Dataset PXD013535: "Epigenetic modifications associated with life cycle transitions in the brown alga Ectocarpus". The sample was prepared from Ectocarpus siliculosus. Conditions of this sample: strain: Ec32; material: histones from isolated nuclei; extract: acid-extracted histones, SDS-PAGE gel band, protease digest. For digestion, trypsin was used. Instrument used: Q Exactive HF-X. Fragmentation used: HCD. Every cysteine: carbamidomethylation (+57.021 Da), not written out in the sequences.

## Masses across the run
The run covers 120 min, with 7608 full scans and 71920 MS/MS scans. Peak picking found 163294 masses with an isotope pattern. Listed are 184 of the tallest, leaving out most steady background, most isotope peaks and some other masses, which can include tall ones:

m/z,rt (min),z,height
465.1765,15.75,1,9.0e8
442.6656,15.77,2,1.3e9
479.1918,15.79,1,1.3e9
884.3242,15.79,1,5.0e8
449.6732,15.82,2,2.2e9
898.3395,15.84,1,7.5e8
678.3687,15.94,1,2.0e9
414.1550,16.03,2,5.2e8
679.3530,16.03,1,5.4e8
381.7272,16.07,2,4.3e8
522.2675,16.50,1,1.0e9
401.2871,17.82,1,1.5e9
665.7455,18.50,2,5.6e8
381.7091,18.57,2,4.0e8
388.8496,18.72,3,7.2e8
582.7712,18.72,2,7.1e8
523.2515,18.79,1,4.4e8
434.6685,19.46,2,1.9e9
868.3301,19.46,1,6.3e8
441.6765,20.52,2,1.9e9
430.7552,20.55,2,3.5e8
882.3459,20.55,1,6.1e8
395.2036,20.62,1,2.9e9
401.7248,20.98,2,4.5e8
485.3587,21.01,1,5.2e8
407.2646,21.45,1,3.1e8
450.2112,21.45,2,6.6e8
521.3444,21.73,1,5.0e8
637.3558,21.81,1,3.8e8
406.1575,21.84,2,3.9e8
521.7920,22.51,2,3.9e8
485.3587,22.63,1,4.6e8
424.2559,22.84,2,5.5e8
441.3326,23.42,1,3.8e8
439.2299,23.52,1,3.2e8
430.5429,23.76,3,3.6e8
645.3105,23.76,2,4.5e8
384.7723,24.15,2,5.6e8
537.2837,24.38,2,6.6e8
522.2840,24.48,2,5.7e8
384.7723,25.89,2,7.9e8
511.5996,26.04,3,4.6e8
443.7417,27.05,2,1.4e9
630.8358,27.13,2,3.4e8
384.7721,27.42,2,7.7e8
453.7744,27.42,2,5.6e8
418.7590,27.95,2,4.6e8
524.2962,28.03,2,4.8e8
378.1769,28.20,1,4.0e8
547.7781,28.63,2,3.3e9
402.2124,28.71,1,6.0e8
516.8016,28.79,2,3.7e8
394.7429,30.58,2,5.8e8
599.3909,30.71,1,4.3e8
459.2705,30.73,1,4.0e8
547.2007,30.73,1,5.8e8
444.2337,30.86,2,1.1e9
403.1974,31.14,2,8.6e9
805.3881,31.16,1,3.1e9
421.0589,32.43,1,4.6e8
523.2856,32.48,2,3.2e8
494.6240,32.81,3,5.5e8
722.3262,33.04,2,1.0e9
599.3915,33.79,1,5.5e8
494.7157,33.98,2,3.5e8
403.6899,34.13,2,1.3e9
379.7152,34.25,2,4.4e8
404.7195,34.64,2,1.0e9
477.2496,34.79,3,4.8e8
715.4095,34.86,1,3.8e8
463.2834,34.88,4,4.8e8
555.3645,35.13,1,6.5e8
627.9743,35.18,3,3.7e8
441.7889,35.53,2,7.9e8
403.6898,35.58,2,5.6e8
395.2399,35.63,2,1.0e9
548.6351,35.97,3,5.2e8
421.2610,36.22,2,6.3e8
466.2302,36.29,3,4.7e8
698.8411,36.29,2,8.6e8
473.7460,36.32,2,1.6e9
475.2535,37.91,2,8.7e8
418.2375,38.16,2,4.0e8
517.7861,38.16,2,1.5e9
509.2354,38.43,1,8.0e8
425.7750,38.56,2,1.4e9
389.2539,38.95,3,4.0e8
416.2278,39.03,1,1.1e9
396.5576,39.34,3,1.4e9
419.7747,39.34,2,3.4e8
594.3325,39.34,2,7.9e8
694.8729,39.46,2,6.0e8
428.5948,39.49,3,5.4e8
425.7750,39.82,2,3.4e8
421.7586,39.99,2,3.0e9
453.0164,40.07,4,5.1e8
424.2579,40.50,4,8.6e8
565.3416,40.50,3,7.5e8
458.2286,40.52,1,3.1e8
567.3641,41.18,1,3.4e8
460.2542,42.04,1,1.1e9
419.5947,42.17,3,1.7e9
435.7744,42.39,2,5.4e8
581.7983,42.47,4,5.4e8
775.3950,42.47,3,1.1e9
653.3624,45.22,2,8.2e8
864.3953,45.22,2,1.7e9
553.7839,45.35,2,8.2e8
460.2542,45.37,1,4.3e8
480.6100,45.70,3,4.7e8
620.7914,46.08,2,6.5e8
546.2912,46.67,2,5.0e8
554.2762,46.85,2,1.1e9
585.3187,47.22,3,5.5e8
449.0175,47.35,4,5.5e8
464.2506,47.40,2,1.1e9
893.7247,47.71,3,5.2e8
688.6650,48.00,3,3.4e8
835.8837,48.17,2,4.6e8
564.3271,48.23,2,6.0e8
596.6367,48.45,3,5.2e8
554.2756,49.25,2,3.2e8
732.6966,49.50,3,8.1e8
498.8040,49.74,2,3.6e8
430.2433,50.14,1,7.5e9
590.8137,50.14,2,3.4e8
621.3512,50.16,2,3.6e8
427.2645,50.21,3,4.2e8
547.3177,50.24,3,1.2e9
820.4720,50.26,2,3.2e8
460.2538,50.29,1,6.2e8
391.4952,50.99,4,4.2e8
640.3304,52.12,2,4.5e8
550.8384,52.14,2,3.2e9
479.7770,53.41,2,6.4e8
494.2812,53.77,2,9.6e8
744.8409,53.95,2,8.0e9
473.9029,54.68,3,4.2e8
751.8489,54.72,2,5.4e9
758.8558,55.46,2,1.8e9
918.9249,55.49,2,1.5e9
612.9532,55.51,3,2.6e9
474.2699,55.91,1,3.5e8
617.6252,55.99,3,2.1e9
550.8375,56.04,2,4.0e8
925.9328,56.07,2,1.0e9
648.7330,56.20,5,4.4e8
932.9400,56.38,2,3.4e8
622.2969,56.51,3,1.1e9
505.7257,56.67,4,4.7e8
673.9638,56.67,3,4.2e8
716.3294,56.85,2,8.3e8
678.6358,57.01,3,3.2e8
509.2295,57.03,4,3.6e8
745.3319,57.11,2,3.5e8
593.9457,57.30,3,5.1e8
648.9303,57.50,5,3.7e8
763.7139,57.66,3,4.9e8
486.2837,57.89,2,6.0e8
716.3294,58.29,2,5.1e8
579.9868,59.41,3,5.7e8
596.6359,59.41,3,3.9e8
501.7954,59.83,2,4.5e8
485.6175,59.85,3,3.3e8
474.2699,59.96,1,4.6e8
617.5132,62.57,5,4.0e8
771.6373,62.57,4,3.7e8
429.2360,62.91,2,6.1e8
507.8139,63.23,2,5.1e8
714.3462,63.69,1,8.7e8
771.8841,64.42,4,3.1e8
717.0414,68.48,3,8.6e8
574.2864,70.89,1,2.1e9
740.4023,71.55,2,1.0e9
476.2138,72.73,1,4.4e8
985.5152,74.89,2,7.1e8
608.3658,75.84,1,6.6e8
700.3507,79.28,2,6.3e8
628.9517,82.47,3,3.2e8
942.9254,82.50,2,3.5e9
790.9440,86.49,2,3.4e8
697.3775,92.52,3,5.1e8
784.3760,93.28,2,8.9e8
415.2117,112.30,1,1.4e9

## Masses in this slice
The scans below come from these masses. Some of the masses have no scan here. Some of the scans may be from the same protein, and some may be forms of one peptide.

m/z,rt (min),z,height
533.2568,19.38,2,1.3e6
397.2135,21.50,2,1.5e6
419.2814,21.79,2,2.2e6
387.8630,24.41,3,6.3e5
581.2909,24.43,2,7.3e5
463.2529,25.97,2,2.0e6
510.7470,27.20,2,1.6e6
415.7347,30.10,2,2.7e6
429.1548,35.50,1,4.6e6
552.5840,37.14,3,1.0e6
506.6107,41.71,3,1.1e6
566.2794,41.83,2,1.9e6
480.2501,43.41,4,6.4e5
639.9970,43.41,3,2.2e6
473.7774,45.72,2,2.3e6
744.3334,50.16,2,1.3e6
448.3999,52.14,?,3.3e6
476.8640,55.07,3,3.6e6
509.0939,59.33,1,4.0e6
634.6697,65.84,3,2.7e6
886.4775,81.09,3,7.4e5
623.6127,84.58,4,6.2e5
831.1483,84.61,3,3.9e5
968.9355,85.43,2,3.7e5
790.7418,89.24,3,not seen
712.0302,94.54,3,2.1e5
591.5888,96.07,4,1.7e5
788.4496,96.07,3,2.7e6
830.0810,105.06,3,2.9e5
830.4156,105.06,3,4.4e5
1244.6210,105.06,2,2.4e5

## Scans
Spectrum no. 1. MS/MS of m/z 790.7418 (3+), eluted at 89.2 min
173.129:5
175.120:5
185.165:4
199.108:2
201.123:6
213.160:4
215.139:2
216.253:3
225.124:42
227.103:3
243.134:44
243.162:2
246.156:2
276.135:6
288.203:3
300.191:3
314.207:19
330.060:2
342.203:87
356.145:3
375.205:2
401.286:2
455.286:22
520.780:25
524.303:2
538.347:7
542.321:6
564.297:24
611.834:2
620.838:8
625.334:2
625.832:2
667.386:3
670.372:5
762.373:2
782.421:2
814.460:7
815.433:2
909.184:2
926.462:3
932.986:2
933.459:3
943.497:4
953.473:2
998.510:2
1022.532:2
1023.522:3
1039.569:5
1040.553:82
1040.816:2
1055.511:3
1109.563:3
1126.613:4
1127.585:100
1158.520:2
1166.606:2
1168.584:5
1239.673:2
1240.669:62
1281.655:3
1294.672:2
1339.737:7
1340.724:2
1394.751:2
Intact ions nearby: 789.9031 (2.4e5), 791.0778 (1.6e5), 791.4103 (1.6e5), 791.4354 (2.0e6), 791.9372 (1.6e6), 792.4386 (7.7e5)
Ions assigned: [(175.120, "y1"), (246.156, "y2"), (926.462, "y8"), (1055.511, "y9"), (1168.584, "y10"), (1281.655, "y11"), (1394.751, "y12"), (932.986, "y18^2"), (998.510, "y19^2"), (276.135, "b3"), (375.205, "b4")]
Best match: AGFVMGEGAGVLILETEEHALAR [probable, 90%]

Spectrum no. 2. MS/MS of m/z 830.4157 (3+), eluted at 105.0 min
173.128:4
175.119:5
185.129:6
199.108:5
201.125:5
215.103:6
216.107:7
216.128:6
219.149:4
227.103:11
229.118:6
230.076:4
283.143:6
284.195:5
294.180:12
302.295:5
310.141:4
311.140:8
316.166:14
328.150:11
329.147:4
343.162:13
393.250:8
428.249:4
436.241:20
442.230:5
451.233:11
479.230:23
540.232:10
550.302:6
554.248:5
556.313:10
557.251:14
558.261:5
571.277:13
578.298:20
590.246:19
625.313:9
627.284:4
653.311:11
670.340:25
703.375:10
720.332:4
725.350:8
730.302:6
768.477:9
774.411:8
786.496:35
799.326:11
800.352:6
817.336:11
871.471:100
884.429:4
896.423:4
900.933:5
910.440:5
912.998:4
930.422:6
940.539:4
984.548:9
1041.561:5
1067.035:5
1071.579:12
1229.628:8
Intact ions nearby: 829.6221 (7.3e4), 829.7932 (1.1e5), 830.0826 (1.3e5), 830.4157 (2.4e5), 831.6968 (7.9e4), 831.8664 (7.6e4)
Ions assigned: [(294.180, "y2"), (393.250, "y3"), (556.313, "y4"), (703.375, "y5"), (774.411, "y6"), (871.471, "y7"), (436.241, "y7^2"), (984.548, "y8"), (1071.579, "y9"), (215.103, "b2"), (557.251, "b5"), (670.340, "b6"), (896.423, "b8"), (578.298, "y10-17^2"), (900.933, "y16-18^2"), (540.232, "b5-17"), (653.311, "b6-17"), (173.128, "int(SI-28)"), (199.108, "int(PE-28)"), (201.125, "int(SI)"), (227.103, "int(PE)"), (229.118, "int(DI)"), (230.076, "int(DN)"), (283.143, "int(FY-28)"), (310.141, "int(PET-18)"), (311.140, "int(FY)"), (316.166, "int(PAF)"), (328.150, "int(PET)"), (343.162, "int(IDN)"), (479.230, "int(PAFY)"), (590.246, "int(PETFD)")]
Best match: VDIDNLPETFDGTSIPAFYVFK isolated at M+1 [secure, 99%]

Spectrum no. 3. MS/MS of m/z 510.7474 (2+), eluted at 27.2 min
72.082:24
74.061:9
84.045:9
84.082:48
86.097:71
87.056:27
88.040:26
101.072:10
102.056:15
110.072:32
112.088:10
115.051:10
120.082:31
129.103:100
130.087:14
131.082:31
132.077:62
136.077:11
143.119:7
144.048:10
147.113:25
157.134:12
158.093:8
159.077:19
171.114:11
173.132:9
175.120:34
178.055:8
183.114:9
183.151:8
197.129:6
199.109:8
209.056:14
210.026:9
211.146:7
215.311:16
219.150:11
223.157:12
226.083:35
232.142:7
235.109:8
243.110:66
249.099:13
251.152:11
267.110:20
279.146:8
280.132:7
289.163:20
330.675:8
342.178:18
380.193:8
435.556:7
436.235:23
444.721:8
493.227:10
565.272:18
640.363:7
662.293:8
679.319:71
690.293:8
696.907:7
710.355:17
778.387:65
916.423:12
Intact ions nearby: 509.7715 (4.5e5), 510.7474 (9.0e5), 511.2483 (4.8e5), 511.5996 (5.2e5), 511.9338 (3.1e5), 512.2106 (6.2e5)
Ions assigned: [(175.120, "y1"), (232.142, "y2"), (289.163, "y3"), (436.235, "y4"), (565.272, "y5"), (679.319, "y6"), (778.387, "y7"), (243.110, "b2"), (342.178, "b3"), (158.093, "y1-17"), (662.293, "y6-17"), (444.721, "y8-18^2"), (226.083, "b2-17"), (87.056, "a1"), (72.082, "immonium V"), (84.045, "immonium E-18"), (101.072, "immonium Q"), (102.056, "immonium E"), (112.088, "immonium R-17"), (120.082, "immonium F")]
Best match: NQVNEFGGR [secure, 99%]

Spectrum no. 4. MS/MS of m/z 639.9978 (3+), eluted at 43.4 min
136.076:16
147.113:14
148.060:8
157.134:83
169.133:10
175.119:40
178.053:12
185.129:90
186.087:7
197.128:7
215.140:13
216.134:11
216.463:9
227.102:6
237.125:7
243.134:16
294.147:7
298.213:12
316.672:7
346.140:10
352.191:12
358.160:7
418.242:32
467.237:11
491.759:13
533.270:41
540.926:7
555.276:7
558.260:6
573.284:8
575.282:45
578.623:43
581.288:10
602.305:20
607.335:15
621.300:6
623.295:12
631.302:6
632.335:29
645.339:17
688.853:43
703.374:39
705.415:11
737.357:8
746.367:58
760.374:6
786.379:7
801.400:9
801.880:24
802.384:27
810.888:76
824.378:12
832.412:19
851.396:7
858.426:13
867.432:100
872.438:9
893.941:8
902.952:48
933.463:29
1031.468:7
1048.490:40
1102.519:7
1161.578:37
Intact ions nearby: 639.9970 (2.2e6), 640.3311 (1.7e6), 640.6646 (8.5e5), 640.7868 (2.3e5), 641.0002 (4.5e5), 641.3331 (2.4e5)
Ions assigned: [(175.119, "y1"), (418.242, "y3"), (533.270, "y4"), (632.335, "y5"), (316.672, "y5^2"), (703.374, "y6"), (352.191, "y6^2"), (832.412, "y7"), (933.463, "y8"), (467.237, "y8^2"), (1048.490, "y9"), (1161.578, "y10"), (581.288, "y10^2"), (645.339, "y11^2"), (688.853, "y12^2"), (746.367, "y13^2"), (810.888, "y14^2"), (540.926, "y14^3"), (867.432, "y15^2"), (578.623, "y15^3"), (902.952, "y16^2"), (602.305, "y16^3"), (185.129, "b2"), (298.213, "b3"), (872.438, "b16^2"), (1031.468, "y9-17"), (737.357, "y13-18^2"), (801.880, "y14-18^2"), (802.384, "y14-17^2"), (858.426, "y15-18^2"), (893.941, "y16-18^2"), (157.134, "a2"), (215.140, "int(LE-28)"), (216.134, "int(SK)"), (243.134, "int(LE)"), (358.160, "int(LED)")]
Best match: LALEDSKLDTEAVDKDR [secure, 99%]

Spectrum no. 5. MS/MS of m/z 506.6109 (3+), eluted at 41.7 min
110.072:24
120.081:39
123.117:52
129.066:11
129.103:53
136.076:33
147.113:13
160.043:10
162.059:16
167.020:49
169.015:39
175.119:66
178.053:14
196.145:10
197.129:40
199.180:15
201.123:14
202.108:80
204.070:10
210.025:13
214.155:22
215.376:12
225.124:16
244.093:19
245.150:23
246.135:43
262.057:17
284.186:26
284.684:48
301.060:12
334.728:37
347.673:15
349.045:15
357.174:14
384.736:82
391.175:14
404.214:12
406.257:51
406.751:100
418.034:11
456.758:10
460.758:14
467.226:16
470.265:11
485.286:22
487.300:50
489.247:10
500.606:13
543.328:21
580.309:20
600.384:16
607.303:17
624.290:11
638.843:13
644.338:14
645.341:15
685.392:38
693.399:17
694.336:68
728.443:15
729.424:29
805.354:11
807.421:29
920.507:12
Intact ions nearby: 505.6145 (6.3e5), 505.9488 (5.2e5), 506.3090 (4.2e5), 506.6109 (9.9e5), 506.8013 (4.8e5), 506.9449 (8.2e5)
Ions assigned: [(175.119, "y1"), (607.303, "y5"), (694.336, "y6"), (347.673, "y6^2"), (807.421, "y7"), (404.214, "y7^2"), (920.507, "y8"), (460.758, "y8^2"), (638.843, "y12^2"), (225.124, "b2-17"), (467.226, "b5-18"), (580.309, "b6-18"), (693.399, "b7-18"), (214.155, "a2"), (500.606, "p-18^3"), (244.093, "int(GAD)"), (357.174, "int(LGAD)"), (110.072, "immonium H")]
Best match: QLGADILISGHTHR [probable, 90%]

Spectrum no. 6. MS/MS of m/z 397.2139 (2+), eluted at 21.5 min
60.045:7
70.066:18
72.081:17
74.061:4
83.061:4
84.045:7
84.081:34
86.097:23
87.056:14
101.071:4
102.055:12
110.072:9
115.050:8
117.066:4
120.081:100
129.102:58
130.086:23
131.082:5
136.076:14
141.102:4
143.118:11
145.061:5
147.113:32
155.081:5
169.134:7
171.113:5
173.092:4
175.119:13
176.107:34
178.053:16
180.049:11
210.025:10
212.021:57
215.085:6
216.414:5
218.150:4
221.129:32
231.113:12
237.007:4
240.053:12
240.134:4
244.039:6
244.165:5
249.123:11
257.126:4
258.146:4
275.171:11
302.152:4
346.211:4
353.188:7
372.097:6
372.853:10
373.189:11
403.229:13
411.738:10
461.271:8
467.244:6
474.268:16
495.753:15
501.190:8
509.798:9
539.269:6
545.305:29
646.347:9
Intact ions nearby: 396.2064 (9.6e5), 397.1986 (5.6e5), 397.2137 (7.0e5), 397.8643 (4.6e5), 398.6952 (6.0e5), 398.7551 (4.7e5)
Ions assigned: [(147.113, "y1"), (218.150, "y2"), (275.171, "y3"), (346.211, "y4"), (403.229, "y5"), (474.268, "y6"), (545.305, "y7"), (646.347, "y8"), (249.123, "b2"), (129.102, "y1-18"), (130.086, "y1-17"), (258.146, "y3-17"), (231.113, "b2-18"), (302.152, "b3-18"), (373.189, "b4-18"), (221.129, "a2"), (257.126, "int(AGAG)"), (74.061, "immonium T"), (84.081, "immonium K-17"), (120.081, "immonium F")]
Best match: FTAAGAGAK [secure, 99%]

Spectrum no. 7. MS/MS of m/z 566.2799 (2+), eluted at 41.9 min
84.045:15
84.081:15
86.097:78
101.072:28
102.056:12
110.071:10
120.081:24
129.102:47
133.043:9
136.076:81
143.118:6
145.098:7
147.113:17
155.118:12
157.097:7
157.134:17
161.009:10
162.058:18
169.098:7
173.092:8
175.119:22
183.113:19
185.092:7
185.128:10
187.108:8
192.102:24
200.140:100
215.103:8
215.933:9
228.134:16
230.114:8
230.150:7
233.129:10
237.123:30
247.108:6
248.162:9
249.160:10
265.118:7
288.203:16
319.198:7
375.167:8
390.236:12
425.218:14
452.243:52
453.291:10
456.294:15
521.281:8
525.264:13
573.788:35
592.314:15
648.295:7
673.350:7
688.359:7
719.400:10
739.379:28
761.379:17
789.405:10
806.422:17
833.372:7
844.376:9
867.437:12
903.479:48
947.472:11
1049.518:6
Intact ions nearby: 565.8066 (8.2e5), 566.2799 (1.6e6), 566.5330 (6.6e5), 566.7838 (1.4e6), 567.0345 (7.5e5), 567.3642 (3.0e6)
Ions assigned: [(147.113, "y1"), (248.162, "y2"), (319.198, "y3"), (390.236, "y4"), (521.281, "y5"), (592.314, "y6"), (739.379, "y7"), (867.437, "y8"), (265.118, "b2"), (129.102, "y1-18"), (230.150, "y2-18"), (425.218, "y8-18^2"), (247.108, "b2-18"), (375.167, "b3-18"), (237.123, "a2"), (84.045, "immonium Q-17"), (84.081, "immonium K-17"), (101.072, "immonium Q"), (120.081, "immonium F"), (136.076, "immonium Y")]
Best match: YTQFAMAATK [secure, 99%]

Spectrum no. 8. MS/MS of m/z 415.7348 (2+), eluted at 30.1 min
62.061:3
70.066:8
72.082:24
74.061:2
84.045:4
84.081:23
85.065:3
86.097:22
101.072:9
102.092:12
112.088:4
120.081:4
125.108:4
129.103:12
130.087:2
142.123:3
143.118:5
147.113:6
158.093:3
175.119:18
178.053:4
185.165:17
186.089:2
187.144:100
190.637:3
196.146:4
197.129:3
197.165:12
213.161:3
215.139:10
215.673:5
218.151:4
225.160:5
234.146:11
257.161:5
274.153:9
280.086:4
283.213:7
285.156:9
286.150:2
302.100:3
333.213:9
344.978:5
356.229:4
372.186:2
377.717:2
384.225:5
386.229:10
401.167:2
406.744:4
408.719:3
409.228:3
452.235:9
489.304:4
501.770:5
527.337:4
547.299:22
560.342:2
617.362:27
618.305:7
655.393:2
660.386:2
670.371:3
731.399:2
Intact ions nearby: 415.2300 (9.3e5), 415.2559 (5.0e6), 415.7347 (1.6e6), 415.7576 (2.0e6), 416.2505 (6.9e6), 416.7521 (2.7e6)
Ions assigned: [(147.113, "y1"), (218.151, "y2"), (618.305, "y6"), (731.399, "y7"), (213.161, "b2"), (129.103, "y1-18"), (130.087, "y1-17"), (185.165, "a2"), (72.082, "immonium V"), (84.045, "immonium E-18"), (84.081, "immonium K-17"), (86.097, "immonium L/I")]
Best match: VLGEDVAK [probable, 95%]
Probably mixed in: TIGAGVVSK, 2+, precursor 416.25. Ions: b2 215.139, y2 234.146, y3 333.213, y5 489.304, y6 560.342, y7 617.362

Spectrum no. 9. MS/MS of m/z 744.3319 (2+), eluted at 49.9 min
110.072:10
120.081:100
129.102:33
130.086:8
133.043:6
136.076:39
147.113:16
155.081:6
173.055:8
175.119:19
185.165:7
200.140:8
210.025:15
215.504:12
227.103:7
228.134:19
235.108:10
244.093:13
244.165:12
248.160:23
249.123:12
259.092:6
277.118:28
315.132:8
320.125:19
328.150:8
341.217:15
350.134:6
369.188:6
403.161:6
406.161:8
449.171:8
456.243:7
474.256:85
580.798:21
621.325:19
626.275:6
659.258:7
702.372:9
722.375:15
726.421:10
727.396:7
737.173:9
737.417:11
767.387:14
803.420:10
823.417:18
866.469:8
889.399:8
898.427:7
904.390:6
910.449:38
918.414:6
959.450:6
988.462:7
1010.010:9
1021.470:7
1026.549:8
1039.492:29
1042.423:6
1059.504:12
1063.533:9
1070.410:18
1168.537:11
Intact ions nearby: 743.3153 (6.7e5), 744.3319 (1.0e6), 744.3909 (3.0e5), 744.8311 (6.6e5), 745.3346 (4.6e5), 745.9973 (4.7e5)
Ions assigned: [(147.113, "y1"), (248.160, "y2"), (474.256, "y4"), (621.325, "y5"), (722.375, "y6"), (823.417, "y7"), (910.449, "y8"), (1039.492, "y9"), (1168.537, "y10"), (173.055, "b2"), (320.125, "b3"), (449.171, "b4"), (129.102, "y1-18"), (130.086, "y1-17"), (456.243, "y4-18"), (227.103, "int(PE)"), (249.123, "int(TF)"), (259.092, "int(EE)"), (277.118, "int(FE)"), (328.150, "int(PET)"), (406.161, "int(FEE)"), (120.081, "immonium F")]
Best match: GDFEESTTFPETK [secure, 99%]

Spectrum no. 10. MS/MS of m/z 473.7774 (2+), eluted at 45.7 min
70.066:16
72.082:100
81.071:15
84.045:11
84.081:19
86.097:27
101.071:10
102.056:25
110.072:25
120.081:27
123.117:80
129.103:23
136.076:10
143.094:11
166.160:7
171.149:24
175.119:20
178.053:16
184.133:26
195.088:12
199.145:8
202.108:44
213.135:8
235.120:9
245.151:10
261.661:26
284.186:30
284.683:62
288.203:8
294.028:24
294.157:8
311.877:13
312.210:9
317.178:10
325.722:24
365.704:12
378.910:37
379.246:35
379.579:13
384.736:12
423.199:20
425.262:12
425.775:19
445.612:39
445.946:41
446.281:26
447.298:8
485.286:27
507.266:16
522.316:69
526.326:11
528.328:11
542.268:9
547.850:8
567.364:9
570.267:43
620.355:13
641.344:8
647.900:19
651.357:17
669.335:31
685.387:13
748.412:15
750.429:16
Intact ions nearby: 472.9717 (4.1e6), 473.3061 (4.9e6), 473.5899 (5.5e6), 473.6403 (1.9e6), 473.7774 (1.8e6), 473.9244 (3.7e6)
Ions assigned: [(175.119, "y1"), (507.266, "y4"), (620.355, "y5"), (748.412, "y6"), (199.145, "b2"), (171.149, "a2"), (72.082, "immonium V"), (84.045, "immonium Q-17"), (86.097, "immonium L/I"), (101.071, "immonium Q"), (120.081, "immonium F")]
Best match: VVQIGQFR [probable, 95%]

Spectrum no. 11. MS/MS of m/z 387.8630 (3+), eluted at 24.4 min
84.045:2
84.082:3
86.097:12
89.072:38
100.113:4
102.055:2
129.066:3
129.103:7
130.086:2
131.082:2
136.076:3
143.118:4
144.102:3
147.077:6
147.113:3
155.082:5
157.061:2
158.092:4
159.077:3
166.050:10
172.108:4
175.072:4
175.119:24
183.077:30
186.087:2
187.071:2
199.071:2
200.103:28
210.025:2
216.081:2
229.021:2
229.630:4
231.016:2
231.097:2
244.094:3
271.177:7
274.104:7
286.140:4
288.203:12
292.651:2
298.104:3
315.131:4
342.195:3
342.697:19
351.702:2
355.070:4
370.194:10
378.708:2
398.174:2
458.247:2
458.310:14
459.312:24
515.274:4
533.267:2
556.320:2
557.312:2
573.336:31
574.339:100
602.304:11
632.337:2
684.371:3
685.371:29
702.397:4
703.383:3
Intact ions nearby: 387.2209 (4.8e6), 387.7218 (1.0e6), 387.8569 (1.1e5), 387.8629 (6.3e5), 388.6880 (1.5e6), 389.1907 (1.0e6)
Relative to scan 4, this peptide measures about 756.40 Da lighter. Recurring here: that scan's y1, y4, y5 and y6.
Ions assigned: [(175.119, "y1"), (533.267, "y4"), (632.337, "y5"), (703.383, "y6"), (158.092, "y1-17"), (685.371, "y6-18"), (84.045, "immonium E-18"), (84.082, "immonium K-17"), (86.097, "immonium L/I"), (102.055, "immonium E")]
Best match: LDTEAVDKDR [probable, 90%]

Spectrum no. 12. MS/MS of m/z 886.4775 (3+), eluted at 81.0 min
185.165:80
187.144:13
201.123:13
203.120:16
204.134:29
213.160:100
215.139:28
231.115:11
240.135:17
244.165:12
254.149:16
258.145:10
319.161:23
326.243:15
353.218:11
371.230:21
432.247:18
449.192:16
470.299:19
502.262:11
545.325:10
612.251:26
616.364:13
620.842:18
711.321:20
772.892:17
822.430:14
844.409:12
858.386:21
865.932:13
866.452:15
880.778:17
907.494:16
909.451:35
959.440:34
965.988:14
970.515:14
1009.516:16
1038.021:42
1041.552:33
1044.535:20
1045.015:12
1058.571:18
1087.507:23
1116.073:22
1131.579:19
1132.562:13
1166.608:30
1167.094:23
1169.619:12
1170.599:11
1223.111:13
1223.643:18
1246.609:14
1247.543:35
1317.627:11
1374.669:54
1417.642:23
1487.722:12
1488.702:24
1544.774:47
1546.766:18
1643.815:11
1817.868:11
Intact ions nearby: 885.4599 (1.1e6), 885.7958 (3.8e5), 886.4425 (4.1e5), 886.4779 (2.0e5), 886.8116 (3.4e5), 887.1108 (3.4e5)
Ions assigned: [(204.134, "y2"), (319.161, "y3"), (432.247, "y4"), (545.325, "y5"), (616.364, "y6"), (907.494, "y8"), (1044.535, "y9"), (1131.579, "y10"), (1246.609, "y11"), (1317.627, "y12"), (1374.669, "y13"), (1487.722, "y14"), (1544.774, "y15"), (772.892, "y15^2"), (1643.815, "y16"), (822.430, "y16^2"), (865.932, "y17^2"), (1817.868, "y18"), (909.451, "y18^2"), (965.988, "y19^2"), (1009.516, "y20^2"), (1038.021, "y21^2"), (1116.073, "y23^2"), (1166.608, "y24^2"), (1223.111, "y25^2"), (213.160, "b2"), (326.243, "b3"), (185.165, "a2"), (187.144, "int(IT-28)"), (201.123, "int(SL)"), (215.139, "int(IT)"), (240.135, "int(TGV-18)"), (258.145, "int(TGV)"), (371.230, "int(VITG)")]
Best match: IVITGVGSLSSVGIGADSHYQALLDGK [secure, 99%]

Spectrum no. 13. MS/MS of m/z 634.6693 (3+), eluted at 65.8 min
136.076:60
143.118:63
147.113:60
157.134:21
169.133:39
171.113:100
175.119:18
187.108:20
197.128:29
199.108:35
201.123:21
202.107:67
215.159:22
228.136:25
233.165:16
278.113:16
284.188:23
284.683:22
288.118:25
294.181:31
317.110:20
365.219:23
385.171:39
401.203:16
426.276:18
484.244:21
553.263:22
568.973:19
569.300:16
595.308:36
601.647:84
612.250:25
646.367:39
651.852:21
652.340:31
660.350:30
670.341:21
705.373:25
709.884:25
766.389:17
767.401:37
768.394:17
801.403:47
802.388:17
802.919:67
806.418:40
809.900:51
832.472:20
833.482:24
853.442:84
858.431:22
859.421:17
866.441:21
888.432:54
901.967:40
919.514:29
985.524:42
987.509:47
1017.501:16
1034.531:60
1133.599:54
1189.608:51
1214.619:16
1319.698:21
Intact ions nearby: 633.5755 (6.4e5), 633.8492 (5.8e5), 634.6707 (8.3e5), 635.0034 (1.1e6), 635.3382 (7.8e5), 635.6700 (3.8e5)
Ions assigned: [(147.113, "y1"), (294.181, "y2"), (365.219, "y3"), (985.524, "y10"), (1189.608, "y12"), (595.308, "y12^2"), (651.852, "y13^2"), (766.389, "y15^2"), (809.900, "y16^2"), (866.441, "y17^2"), (901.967, "y18^2"), (601.647, "y18^3"), (171.113, "b2"), (143.118, "a2"), (317.110, "int(SDN)")]
Best match: VAISDNLGFGGHNAALAFK [secure, 99%]

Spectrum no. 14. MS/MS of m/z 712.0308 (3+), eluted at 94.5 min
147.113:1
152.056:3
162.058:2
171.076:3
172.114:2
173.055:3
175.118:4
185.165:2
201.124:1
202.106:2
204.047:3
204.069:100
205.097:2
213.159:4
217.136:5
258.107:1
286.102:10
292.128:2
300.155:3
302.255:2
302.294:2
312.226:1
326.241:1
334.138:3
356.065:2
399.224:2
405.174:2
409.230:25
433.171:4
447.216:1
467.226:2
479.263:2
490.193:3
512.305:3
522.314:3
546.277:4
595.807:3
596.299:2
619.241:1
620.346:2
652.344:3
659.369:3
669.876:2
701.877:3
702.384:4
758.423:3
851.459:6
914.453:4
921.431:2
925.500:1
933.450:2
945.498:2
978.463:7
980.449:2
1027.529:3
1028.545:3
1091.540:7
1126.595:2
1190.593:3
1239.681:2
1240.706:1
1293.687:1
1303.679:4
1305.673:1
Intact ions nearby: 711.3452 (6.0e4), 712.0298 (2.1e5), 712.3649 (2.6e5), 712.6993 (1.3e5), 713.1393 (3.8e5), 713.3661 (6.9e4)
Ions assigned: [(175.118, "y1"), (409.230, "y3"), (522.314, "y4"), (659.369, "y5"), (921.431, "y7"), (978.463, "y8"), (1091.540, "y9"), (546.277, "y9^2"), (1190.593, "y10"), (595.807, "y10^2"), (1303.679, "y11"), (652.344, "y11^2"), (701.877, "y12^2"), (758.423, "y13^2"), (851.459, "y15^2"), (171.076, "b2"), (286.102, "b3"), (433.171, "b4"), (490.193, "b5"), (619.241, "b6"), (914.453, "y8-64"), (620.346, "y11-64^2"), (258.107, "a3"), (405.174, "a4"), (300.155, "int(GEL)"), (312.226, "int(VLV)"), (326.241, "int(LVL)"), (334.138, "int(FGE)"), (399.224, "int(GELV)"), (702.384, "y12^2 M+1")]
Best match: [+42.0106]-AGDFGELVLVLGDM[+15.9949]HIPHR [secure, 99%]

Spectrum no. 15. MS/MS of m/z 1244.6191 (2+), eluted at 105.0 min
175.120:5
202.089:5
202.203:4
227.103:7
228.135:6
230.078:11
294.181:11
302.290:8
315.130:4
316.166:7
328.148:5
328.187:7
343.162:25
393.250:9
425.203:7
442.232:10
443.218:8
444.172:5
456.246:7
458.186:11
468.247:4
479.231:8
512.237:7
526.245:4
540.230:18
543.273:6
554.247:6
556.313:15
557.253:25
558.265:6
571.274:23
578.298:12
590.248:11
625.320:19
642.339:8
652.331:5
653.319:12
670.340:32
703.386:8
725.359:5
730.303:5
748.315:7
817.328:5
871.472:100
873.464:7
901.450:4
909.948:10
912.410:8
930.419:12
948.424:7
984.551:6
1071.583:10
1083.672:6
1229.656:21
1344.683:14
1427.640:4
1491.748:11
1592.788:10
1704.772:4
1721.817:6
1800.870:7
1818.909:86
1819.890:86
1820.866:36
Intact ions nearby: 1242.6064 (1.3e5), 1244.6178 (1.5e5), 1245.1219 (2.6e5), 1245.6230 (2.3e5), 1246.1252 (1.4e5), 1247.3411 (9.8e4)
Ions assigned: [(294.181, "y2"), (393.250, "y3"), (556.313, "y4"), (703.386, "y5"), (871.472, "y7"), (984.551, "y8"), (1071.583, "y9"), (1229.656, "y11"), (1344.683, "y12"), (1491.748, "y13"), (1592.788, "y14"), (1721.817, "y15"), (1818.909, "y16"), (909.948, "y16^2"), (328.187, "b3"), (443.218, "b4"), (557.253, "b5"), (670.340, "b6"), (1800.870, "y16-18"), (901.450, "y16-17^2"), (425.203, "b4-18"), (540.230, "b5-17"), (652.331, "b6-18"), (653.319, "b6-17"), (227.103, "int(PE)"), (228.135, "int(NL)"), (230.078, "int(DN)"), (316.166, "int(PAF)"), (328.148, "int(PET)"), (343.162, "int(IDN)"), (456.246, "int(IDNL)"), (458.186, "int(DIDN)"), (479.231, "int(PAFY)"), (578.298, "int(PAFYV)"), (590.248, "int(PETFD)")]
Best match: VDIDNLPETFDGTSIPAFYVFK [secure, 99%]

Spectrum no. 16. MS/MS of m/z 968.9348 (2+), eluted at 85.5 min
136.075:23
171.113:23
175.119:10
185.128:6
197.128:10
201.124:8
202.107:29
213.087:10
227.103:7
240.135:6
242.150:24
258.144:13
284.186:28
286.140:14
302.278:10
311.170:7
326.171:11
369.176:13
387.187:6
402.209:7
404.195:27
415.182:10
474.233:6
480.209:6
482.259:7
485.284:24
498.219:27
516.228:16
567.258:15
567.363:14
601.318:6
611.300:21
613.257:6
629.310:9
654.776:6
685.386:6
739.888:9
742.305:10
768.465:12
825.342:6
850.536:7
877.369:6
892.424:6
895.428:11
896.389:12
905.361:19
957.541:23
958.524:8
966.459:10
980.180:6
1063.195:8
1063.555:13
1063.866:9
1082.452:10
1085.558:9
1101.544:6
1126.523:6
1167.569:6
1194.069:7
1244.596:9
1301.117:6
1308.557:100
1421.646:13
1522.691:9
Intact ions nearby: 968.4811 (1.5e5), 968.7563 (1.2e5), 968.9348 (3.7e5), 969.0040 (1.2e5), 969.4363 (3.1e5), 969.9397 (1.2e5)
Ions assigned: [(404.195, "y3"), (567.258, "y4"), (825.342, "y6"), (896.389, "y7"), (1082.452, "y8"), (1308.557, "y10"), (654.776, "y10^2"), (1421.646, "y11"), (1522.691, "y12"), (286.140, "b3"), (415.182, "b4"), (516.228, "b5"), (629.310, "b6"), (498.219, "b5-18"), (611.300, "b6-18"), (258.144, "a3"), (387.187, "a4"), (601.318, "a6"), (171.113, "int(GI)"), (227.103, "int(PE)"), (613.257, "int(PEWAE)"), (742.305, "int(PEWAEE)"), (136.075, "immonium Y")]
Best match: N[+0.9840]GIETLPEWAEEYPCK [secure, 98%]

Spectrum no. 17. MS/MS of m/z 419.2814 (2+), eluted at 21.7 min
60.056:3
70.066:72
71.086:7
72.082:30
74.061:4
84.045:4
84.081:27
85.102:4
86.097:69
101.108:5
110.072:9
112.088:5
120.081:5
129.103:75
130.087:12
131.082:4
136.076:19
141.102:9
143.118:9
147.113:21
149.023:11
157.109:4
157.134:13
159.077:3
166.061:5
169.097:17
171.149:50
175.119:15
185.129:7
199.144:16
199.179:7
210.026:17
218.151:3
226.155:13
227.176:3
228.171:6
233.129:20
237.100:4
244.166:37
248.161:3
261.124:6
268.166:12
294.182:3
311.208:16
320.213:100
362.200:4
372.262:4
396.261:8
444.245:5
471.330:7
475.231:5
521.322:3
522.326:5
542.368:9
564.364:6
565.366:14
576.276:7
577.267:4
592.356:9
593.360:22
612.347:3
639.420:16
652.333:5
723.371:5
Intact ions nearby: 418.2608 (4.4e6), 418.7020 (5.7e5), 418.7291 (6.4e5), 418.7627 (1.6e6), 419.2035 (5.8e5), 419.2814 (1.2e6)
Ions assigned: [(147.113, "y1"), (244.166, "y2"), (372.262, "y3"), (471.330, "y4"), (542.368, "y5"), (639.420, "y6"), (320.213, "y6^2"), (199.144, "b2"), (129.103, "y1-18"), (130.087, "y1-17"), (226.155, "y2-18"), (171.149, "a2"), (141.102, "int(PA-28)"), (169.097, "int(PA)"), (228.171, "int(VK)"), (268.166, "int(VPA)"), (396.261, "int(PAVK)"), (70.066, "immonium P"), (72.082, "immonium V"), (84.081, "immonium K-17"), (101.108, "immonium K")]
Best match: VVPAVKPK [secure, 99%]

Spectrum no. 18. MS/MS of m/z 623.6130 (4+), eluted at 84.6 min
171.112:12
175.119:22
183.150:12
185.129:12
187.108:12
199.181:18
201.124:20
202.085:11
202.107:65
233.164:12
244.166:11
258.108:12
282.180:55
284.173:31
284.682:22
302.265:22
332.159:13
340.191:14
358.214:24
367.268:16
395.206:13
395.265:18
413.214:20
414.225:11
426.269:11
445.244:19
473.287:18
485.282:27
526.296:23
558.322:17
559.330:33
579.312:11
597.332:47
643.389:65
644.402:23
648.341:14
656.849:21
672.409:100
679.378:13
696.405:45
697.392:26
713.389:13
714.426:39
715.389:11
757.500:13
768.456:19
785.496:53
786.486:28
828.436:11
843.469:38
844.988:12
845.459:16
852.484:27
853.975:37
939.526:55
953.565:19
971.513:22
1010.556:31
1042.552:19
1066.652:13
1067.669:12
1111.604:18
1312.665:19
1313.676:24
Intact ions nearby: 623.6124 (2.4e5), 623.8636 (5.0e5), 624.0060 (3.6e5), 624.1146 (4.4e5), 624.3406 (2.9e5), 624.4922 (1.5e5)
Ions assigned: [(284.173, "y2"), (413.214, "y3"), (526.296, "y4"), (597.332, "y5"), (696.405, "y6"), (852.484, "y8"), (939.526, "y9"), (1010.556, "y10"), (1111.604, "y11"), (1312.665, "y13"), (656.849, "y13^2"), (713.389, "y14^2"), (853.975, "y17^2"), (559.330, "b5"), (672.409, "b6"), (785.496, "b7"), (953.565, "b9"), (1066.652, "b10"), (395.206, "y3-18"), (679.378, "y6-17"), (340.191, "y6-17^2"), (648.341, "y13-17^2"), (845.459, "y17-17^2"), (768.456, "b7-17"), (757.500, "a7"), (171.112, "int(VA)"), (185.129, "int(AL)"), (187.108, "int(VS)"), (201.124, "int(IS)"), (282.180, "int(IPA)"), (332.159, "int(SPF)"), (358.214, "int(PFL)"), (395.265, "int(LIPA)"), (445.244, "int(SPFL)"), (1313.676, "y13 M+1")]
Best match: KVSPFLIPALISNTASGVVAIEHK [secure, 99%]

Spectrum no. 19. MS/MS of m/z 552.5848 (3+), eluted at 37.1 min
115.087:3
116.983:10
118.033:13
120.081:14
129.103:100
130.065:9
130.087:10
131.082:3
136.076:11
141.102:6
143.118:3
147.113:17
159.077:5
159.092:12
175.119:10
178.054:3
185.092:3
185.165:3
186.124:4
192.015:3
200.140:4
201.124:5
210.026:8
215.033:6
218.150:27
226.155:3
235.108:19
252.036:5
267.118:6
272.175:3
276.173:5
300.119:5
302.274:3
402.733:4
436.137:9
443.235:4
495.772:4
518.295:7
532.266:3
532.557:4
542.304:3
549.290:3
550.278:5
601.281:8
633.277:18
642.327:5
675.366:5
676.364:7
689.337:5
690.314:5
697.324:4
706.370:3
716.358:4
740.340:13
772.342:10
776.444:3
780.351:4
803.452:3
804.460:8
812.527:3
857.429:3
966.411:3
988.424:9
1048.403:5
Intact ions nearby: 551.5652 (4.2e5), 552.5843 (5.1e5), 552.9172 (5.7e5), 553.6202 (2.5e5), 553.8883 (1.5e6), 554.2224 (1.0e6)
Ions assigned: [(147.113, "y1"), (218.150, "y2"), (518.295, "y5"), (780.351, "y7"), (633.277, "y11^2"), (697.324, "y12^2"), (690.314, "b6"), (129.103, "y1-18"), (130.087, "y1-17"), (200.140, "y2-18"), (201.124, "y2-17"), (716.358, "y7-64"), (601.281, "y11-64^2"), (235.108, "a2"), (300.119, "int(PSD)"), (120.081, "immonium F"), (159.092, "immonium W")]
Best match: DFKPSDWM[+15.9949]DGKDAK [secure, 99%]

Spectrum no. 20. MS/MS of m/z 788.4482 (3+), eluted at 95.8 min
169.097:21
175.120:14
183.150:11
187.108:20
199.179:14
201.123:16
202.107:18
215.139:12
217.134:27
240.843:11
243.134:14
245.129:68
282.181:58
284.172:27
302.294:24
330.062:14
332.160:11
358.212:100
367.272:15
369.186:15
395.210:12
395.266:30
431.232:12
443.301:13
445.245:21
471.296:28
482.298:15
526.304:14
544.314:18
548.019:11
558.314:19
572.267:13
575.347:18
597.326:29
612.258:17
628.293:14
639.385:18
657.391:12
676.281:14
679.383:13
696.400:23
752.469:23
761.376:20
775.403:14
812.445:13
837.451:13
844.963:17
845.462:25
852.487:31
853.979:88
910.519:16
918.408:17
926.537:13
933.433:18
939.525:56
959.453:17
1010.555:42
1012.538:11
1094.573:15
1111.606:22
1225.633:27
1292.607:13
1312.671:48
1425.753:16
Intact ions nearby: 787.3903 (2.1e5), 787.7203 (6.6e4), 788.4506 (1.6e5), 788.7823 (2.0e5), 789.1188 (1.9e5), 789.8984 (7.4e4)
Compared with scan 18, the neutral mass is about 128.10 Da lighter. The peaks in common include that scan's y5, y6, y8, y9, y10, y11, y13 and y17^2. Moved by the same mass: scan 18's b5 to 431.232 (b4 here), b6 to 544.314 (b5 here), b7 to 657.391 (b6 here).
Ions assigned: [(284.172, "y2"), (526.304, "y4"), (597.326, "y5"), (696.400, "y6"), (852.487, "y8"), (939.525, "y9"), (1010.555, "y10"), (1111.606, "y11"), (1225.633, "y12"), (1312.671, "y13"), (1425.753, "y14"), (853.979, "y17^2"), (910.519, "y18^2"), (187.108, "b2"), (431.232, "b4"), (544.314, "b5"), (657.391, "b6"), (395.210, "y3-18"), (679.383, "y6-17"), (1094.573, "y11-17"), (844.963, "y17-18^2"), (845.462, "y17-17^2"), (169.097, "b2-18"), (639.385, "b6-18"), (201.123, "int(IS)"), (215.139, "int(IE-28)"), (217.134, "int(PF-28)"), (243.134, "int(IE)"), (245.129, "int(PF)"), (282.181, "int(IPA)"), (332.160, "int(SPF)"), (358.212, "int(PFL)"), (395.266, "int(LIPA)"), (445.245, "int(SPFL)"), (471.296, "int(PFLI)"), (482.298, "int(PALIS)")]
Best match: VSPFLIPALISNTASGVVAIEHK [secure, 99%]

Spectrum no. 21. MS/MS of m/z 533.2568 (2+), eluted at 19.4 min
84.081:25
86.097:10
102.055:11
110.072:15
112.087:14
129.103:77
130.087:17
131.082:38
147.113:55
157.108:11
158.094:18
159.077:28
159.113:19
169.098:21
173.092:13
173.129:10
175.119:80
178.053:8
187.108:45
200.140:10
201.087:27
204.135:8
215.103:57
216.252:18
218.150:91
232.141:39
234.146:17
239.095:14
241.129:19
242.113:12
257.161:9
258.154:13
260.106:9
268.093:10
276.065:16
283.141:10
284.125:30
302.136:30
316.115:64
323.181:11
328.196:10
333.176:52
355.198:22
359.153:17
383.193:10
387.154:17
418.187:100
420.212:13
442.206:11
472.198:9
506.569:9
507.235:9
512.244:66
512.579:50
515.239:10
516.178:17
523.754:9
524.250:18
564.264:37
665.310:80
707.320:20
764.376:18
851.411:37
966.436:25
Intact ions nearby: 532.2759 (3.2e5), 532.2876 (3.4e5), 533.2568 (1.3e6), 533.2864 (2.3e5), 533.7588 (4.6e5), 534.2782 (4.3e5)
Ions assigned: [(147.113, "y1"), (234.146, "y2"), (420.212, "y4"), (507.235, "y5"), (564.264, "y6"), (665.310, "y7"), (764.376, "y8"), (851.411, "y9"), (966.436, "y10"), (215.103, "b2"), (302.136, "b3"), (129.103, "y1-18"), (130.087, "y1-17"), (284.125, "b3-18"), (383.193, "b4-18"), (187.108, "a2"), (524.250, "p-18^2"), (84.081, "immonium K-17"), (102.055, "immonium E")]
Best match: VDSVTGSGESK [secure, 99%]

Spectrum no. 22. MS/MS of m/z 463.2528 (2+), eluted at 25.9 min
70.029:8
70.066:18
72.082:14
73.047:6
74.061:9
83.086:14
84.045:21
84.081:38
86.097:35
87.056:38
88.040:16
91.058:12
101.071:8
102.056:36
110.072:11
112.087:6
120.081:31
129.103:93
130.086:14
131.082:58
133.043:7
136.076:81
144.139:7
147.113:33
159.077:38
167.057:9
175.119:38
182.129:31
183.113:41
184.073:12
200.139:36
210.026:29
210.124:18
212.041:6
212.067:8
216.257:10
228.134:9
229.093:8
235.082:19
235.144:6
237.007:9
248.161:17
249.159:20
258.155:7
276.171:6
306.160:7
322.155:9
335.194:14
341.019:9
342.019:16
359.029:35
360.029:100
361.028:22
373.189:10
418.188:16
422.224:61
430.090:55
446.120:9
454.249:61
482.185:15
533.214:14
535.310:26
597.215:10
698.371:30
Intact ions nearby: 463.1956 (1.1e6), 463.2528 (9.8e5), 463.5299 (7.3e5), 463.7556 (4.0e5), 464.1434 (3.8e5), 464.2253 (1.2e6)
Ions assigned: [(147.113, "y1"), (248.161, "y2"), (335.194, "y3"), (422.224, "y4"), (535.310, "y5"), (698.371, "y6"), (228.134, "b2"), (129.103, "y1-18"), (130.086, "y1-17"), (210.124, "b2-18"), (373.189, "b3-18"), (101.071, "a1"), (200.139, "a2"), (454.249, "p-18^2"), (72.082, "immonium V"), (74.061, "immonium T"), (84.045, "immonium Q-17"), (84.081, "immonium K-17"), (86.097, "immonium L/I"), (136.076, "immonium Y")]
Best match: QVYISSTK [secure, 99%]

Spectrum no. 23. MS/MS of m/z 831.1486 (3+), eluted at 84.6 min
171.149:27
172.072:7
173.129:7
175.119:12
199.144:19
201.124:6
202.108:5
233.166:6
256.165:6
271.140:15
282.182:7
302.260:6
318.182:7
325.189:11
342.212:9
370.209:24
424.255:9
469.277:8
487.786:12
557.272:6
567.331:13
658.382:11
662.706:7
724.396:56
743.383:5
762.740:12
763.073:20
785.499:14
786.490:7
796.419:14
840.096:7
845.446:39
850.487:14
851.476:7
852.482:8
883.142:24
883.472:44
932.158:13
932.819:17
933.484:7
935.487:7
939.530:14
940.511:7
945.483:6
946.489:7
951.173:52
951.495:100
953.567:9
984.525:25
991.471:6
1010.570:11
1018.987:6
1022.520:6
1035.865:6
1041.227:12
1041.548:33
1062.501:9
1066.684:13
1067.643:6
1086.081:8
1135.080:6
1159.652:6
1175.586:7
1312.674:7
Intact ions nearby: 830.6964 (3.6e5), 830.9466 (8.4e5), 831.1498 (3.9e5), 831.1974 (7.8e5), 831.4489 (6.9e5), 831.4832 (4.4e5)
The same neutral mass as scan 18, at another charge and at about the same time. Shared peaks include that scan's b7, b9, y8, y9, y10 and y13.
Ions assigned: [(852.482, "y8"), (939.530, "y9"), (1010.570, "y10"), (1312.674, "y13"), (785.499, "b7"), (953.567, "b9"), (1066.684, "b10"), (845.446, "y17-17^2")]
Best match: KVSPFLIPALISNTASGVVAIEHK [probable, 90%]

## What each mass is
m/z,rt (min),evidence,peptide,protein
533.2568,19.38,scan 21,VDSVTGSGESK,Thioredoxin domain-containing protein (D7G810)
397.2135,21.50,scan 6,FTAAGAGAK,KAS
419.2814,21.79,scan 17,VVPAVKPK,KAS
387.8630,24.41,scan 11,LDTEAVDKDR,KAS
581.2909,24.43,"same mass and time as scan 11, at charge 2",LDTEAVDKDR,KAS
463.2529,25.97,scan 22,QVYISSTK,KAS
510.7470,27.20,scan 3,NQVNEFGGR,Vacuolar protein sorting-associated protein 29 (D7FZW9)
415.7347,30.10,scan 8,VLGEDVAK,KAS
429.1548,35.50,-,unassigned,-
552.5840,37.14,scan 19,DFKPSDWM[+15.9949]DGKDAK,KAS
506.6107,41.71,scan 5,QLGADILISGHTHR,Vacuolar protein sorting-associated protein 29 (D7FZW9)
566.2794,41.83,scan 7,YTQFAMAATK,KAS
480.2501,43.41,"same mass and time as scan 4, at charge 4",LALEDSKLDTEAVDKDR,KAS
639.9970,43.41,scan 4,LALEDSKLDTEAVDKDR,KAS
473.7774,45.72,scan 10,VVQIGQFR,Vacuolar protein sorting-associated protein 29 (D7FZW9)
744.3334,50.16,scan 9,GDFEESTTFPETK,Vacuolar protein sorting-associated protein 29 (D7FZW9)
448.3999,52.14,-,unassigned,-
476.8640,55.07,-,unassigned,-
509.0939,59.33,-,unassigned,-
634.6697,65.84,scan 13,VAISDNLGFGGHNAALAFK,KAS
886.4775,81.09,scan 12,IVITGVGSLSSVGIGADSHYQALLDGK,KAS
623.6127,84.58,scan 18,KVSPFLIPALISNTASGVVAIEHK,KAS
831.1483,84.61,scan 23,KVSPFLIPALISNTASGVVAIEHK,KAS
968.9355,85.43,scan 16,N[+0.9840]GIETLPEWAEEYPCK,KAS
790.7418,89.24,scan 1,AGFVMGEGAGVLILETEEHALAR,KAS
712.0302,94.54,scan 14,[+42.0106]-AGDFGELVLVLGDM[+15.9949]HIPHR,Vacuolar protein sorting-associated protein 29 (D7FZW9)
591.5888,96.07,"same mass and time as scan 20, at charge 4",VSPFLIPALISNTASGVVAIEHK,KAS
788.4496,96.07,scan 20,VSPFLIPALISNTASGVVAIEHK,KAS
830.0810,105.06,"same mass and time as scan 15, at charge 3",VDIDNLPETFDGTSIPAFYVFK,Thioredoxin domain-containing protein (D7G810)
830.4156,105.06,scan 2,VDIDNLPETFDGTSIPAFYVFK isolated at M+1,Thioredoxin domain-containing protein (D7G810)
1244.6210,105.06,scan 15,VDIDNLPETFDGTSIPAFYVFK,Thioredoxin domain-containing protein (D7G810)

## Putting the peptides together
- Scans 1, 4, 6, 7, 8, 11, 12, 13, 16, 17, 18, 19, 20, 22 and 23: 14 peptides of Nodulation protein E (KAS, D8LRQ2). These scans cover residues 69-111, 118-131, 136-162, 184-192, 196-219, 296-318, 392-407 and 459-485 of its 489 residues.
- Scans 2, 15 and 21: 2 peptides of Thioredoxin domain-containing protein (Esi_0086_0078, D7G810). These scans cover residues 103-124 and 129-139 of its 167 residues.
- Scans 3, 5, 9, 10 and 14: 5 peptides of Vacuolar protein sorting-associated protein 29 (Esi_0039_0044, D7FZW9). These scans cover residues 2-20, 67-87 and 111-133 of its 191 residues.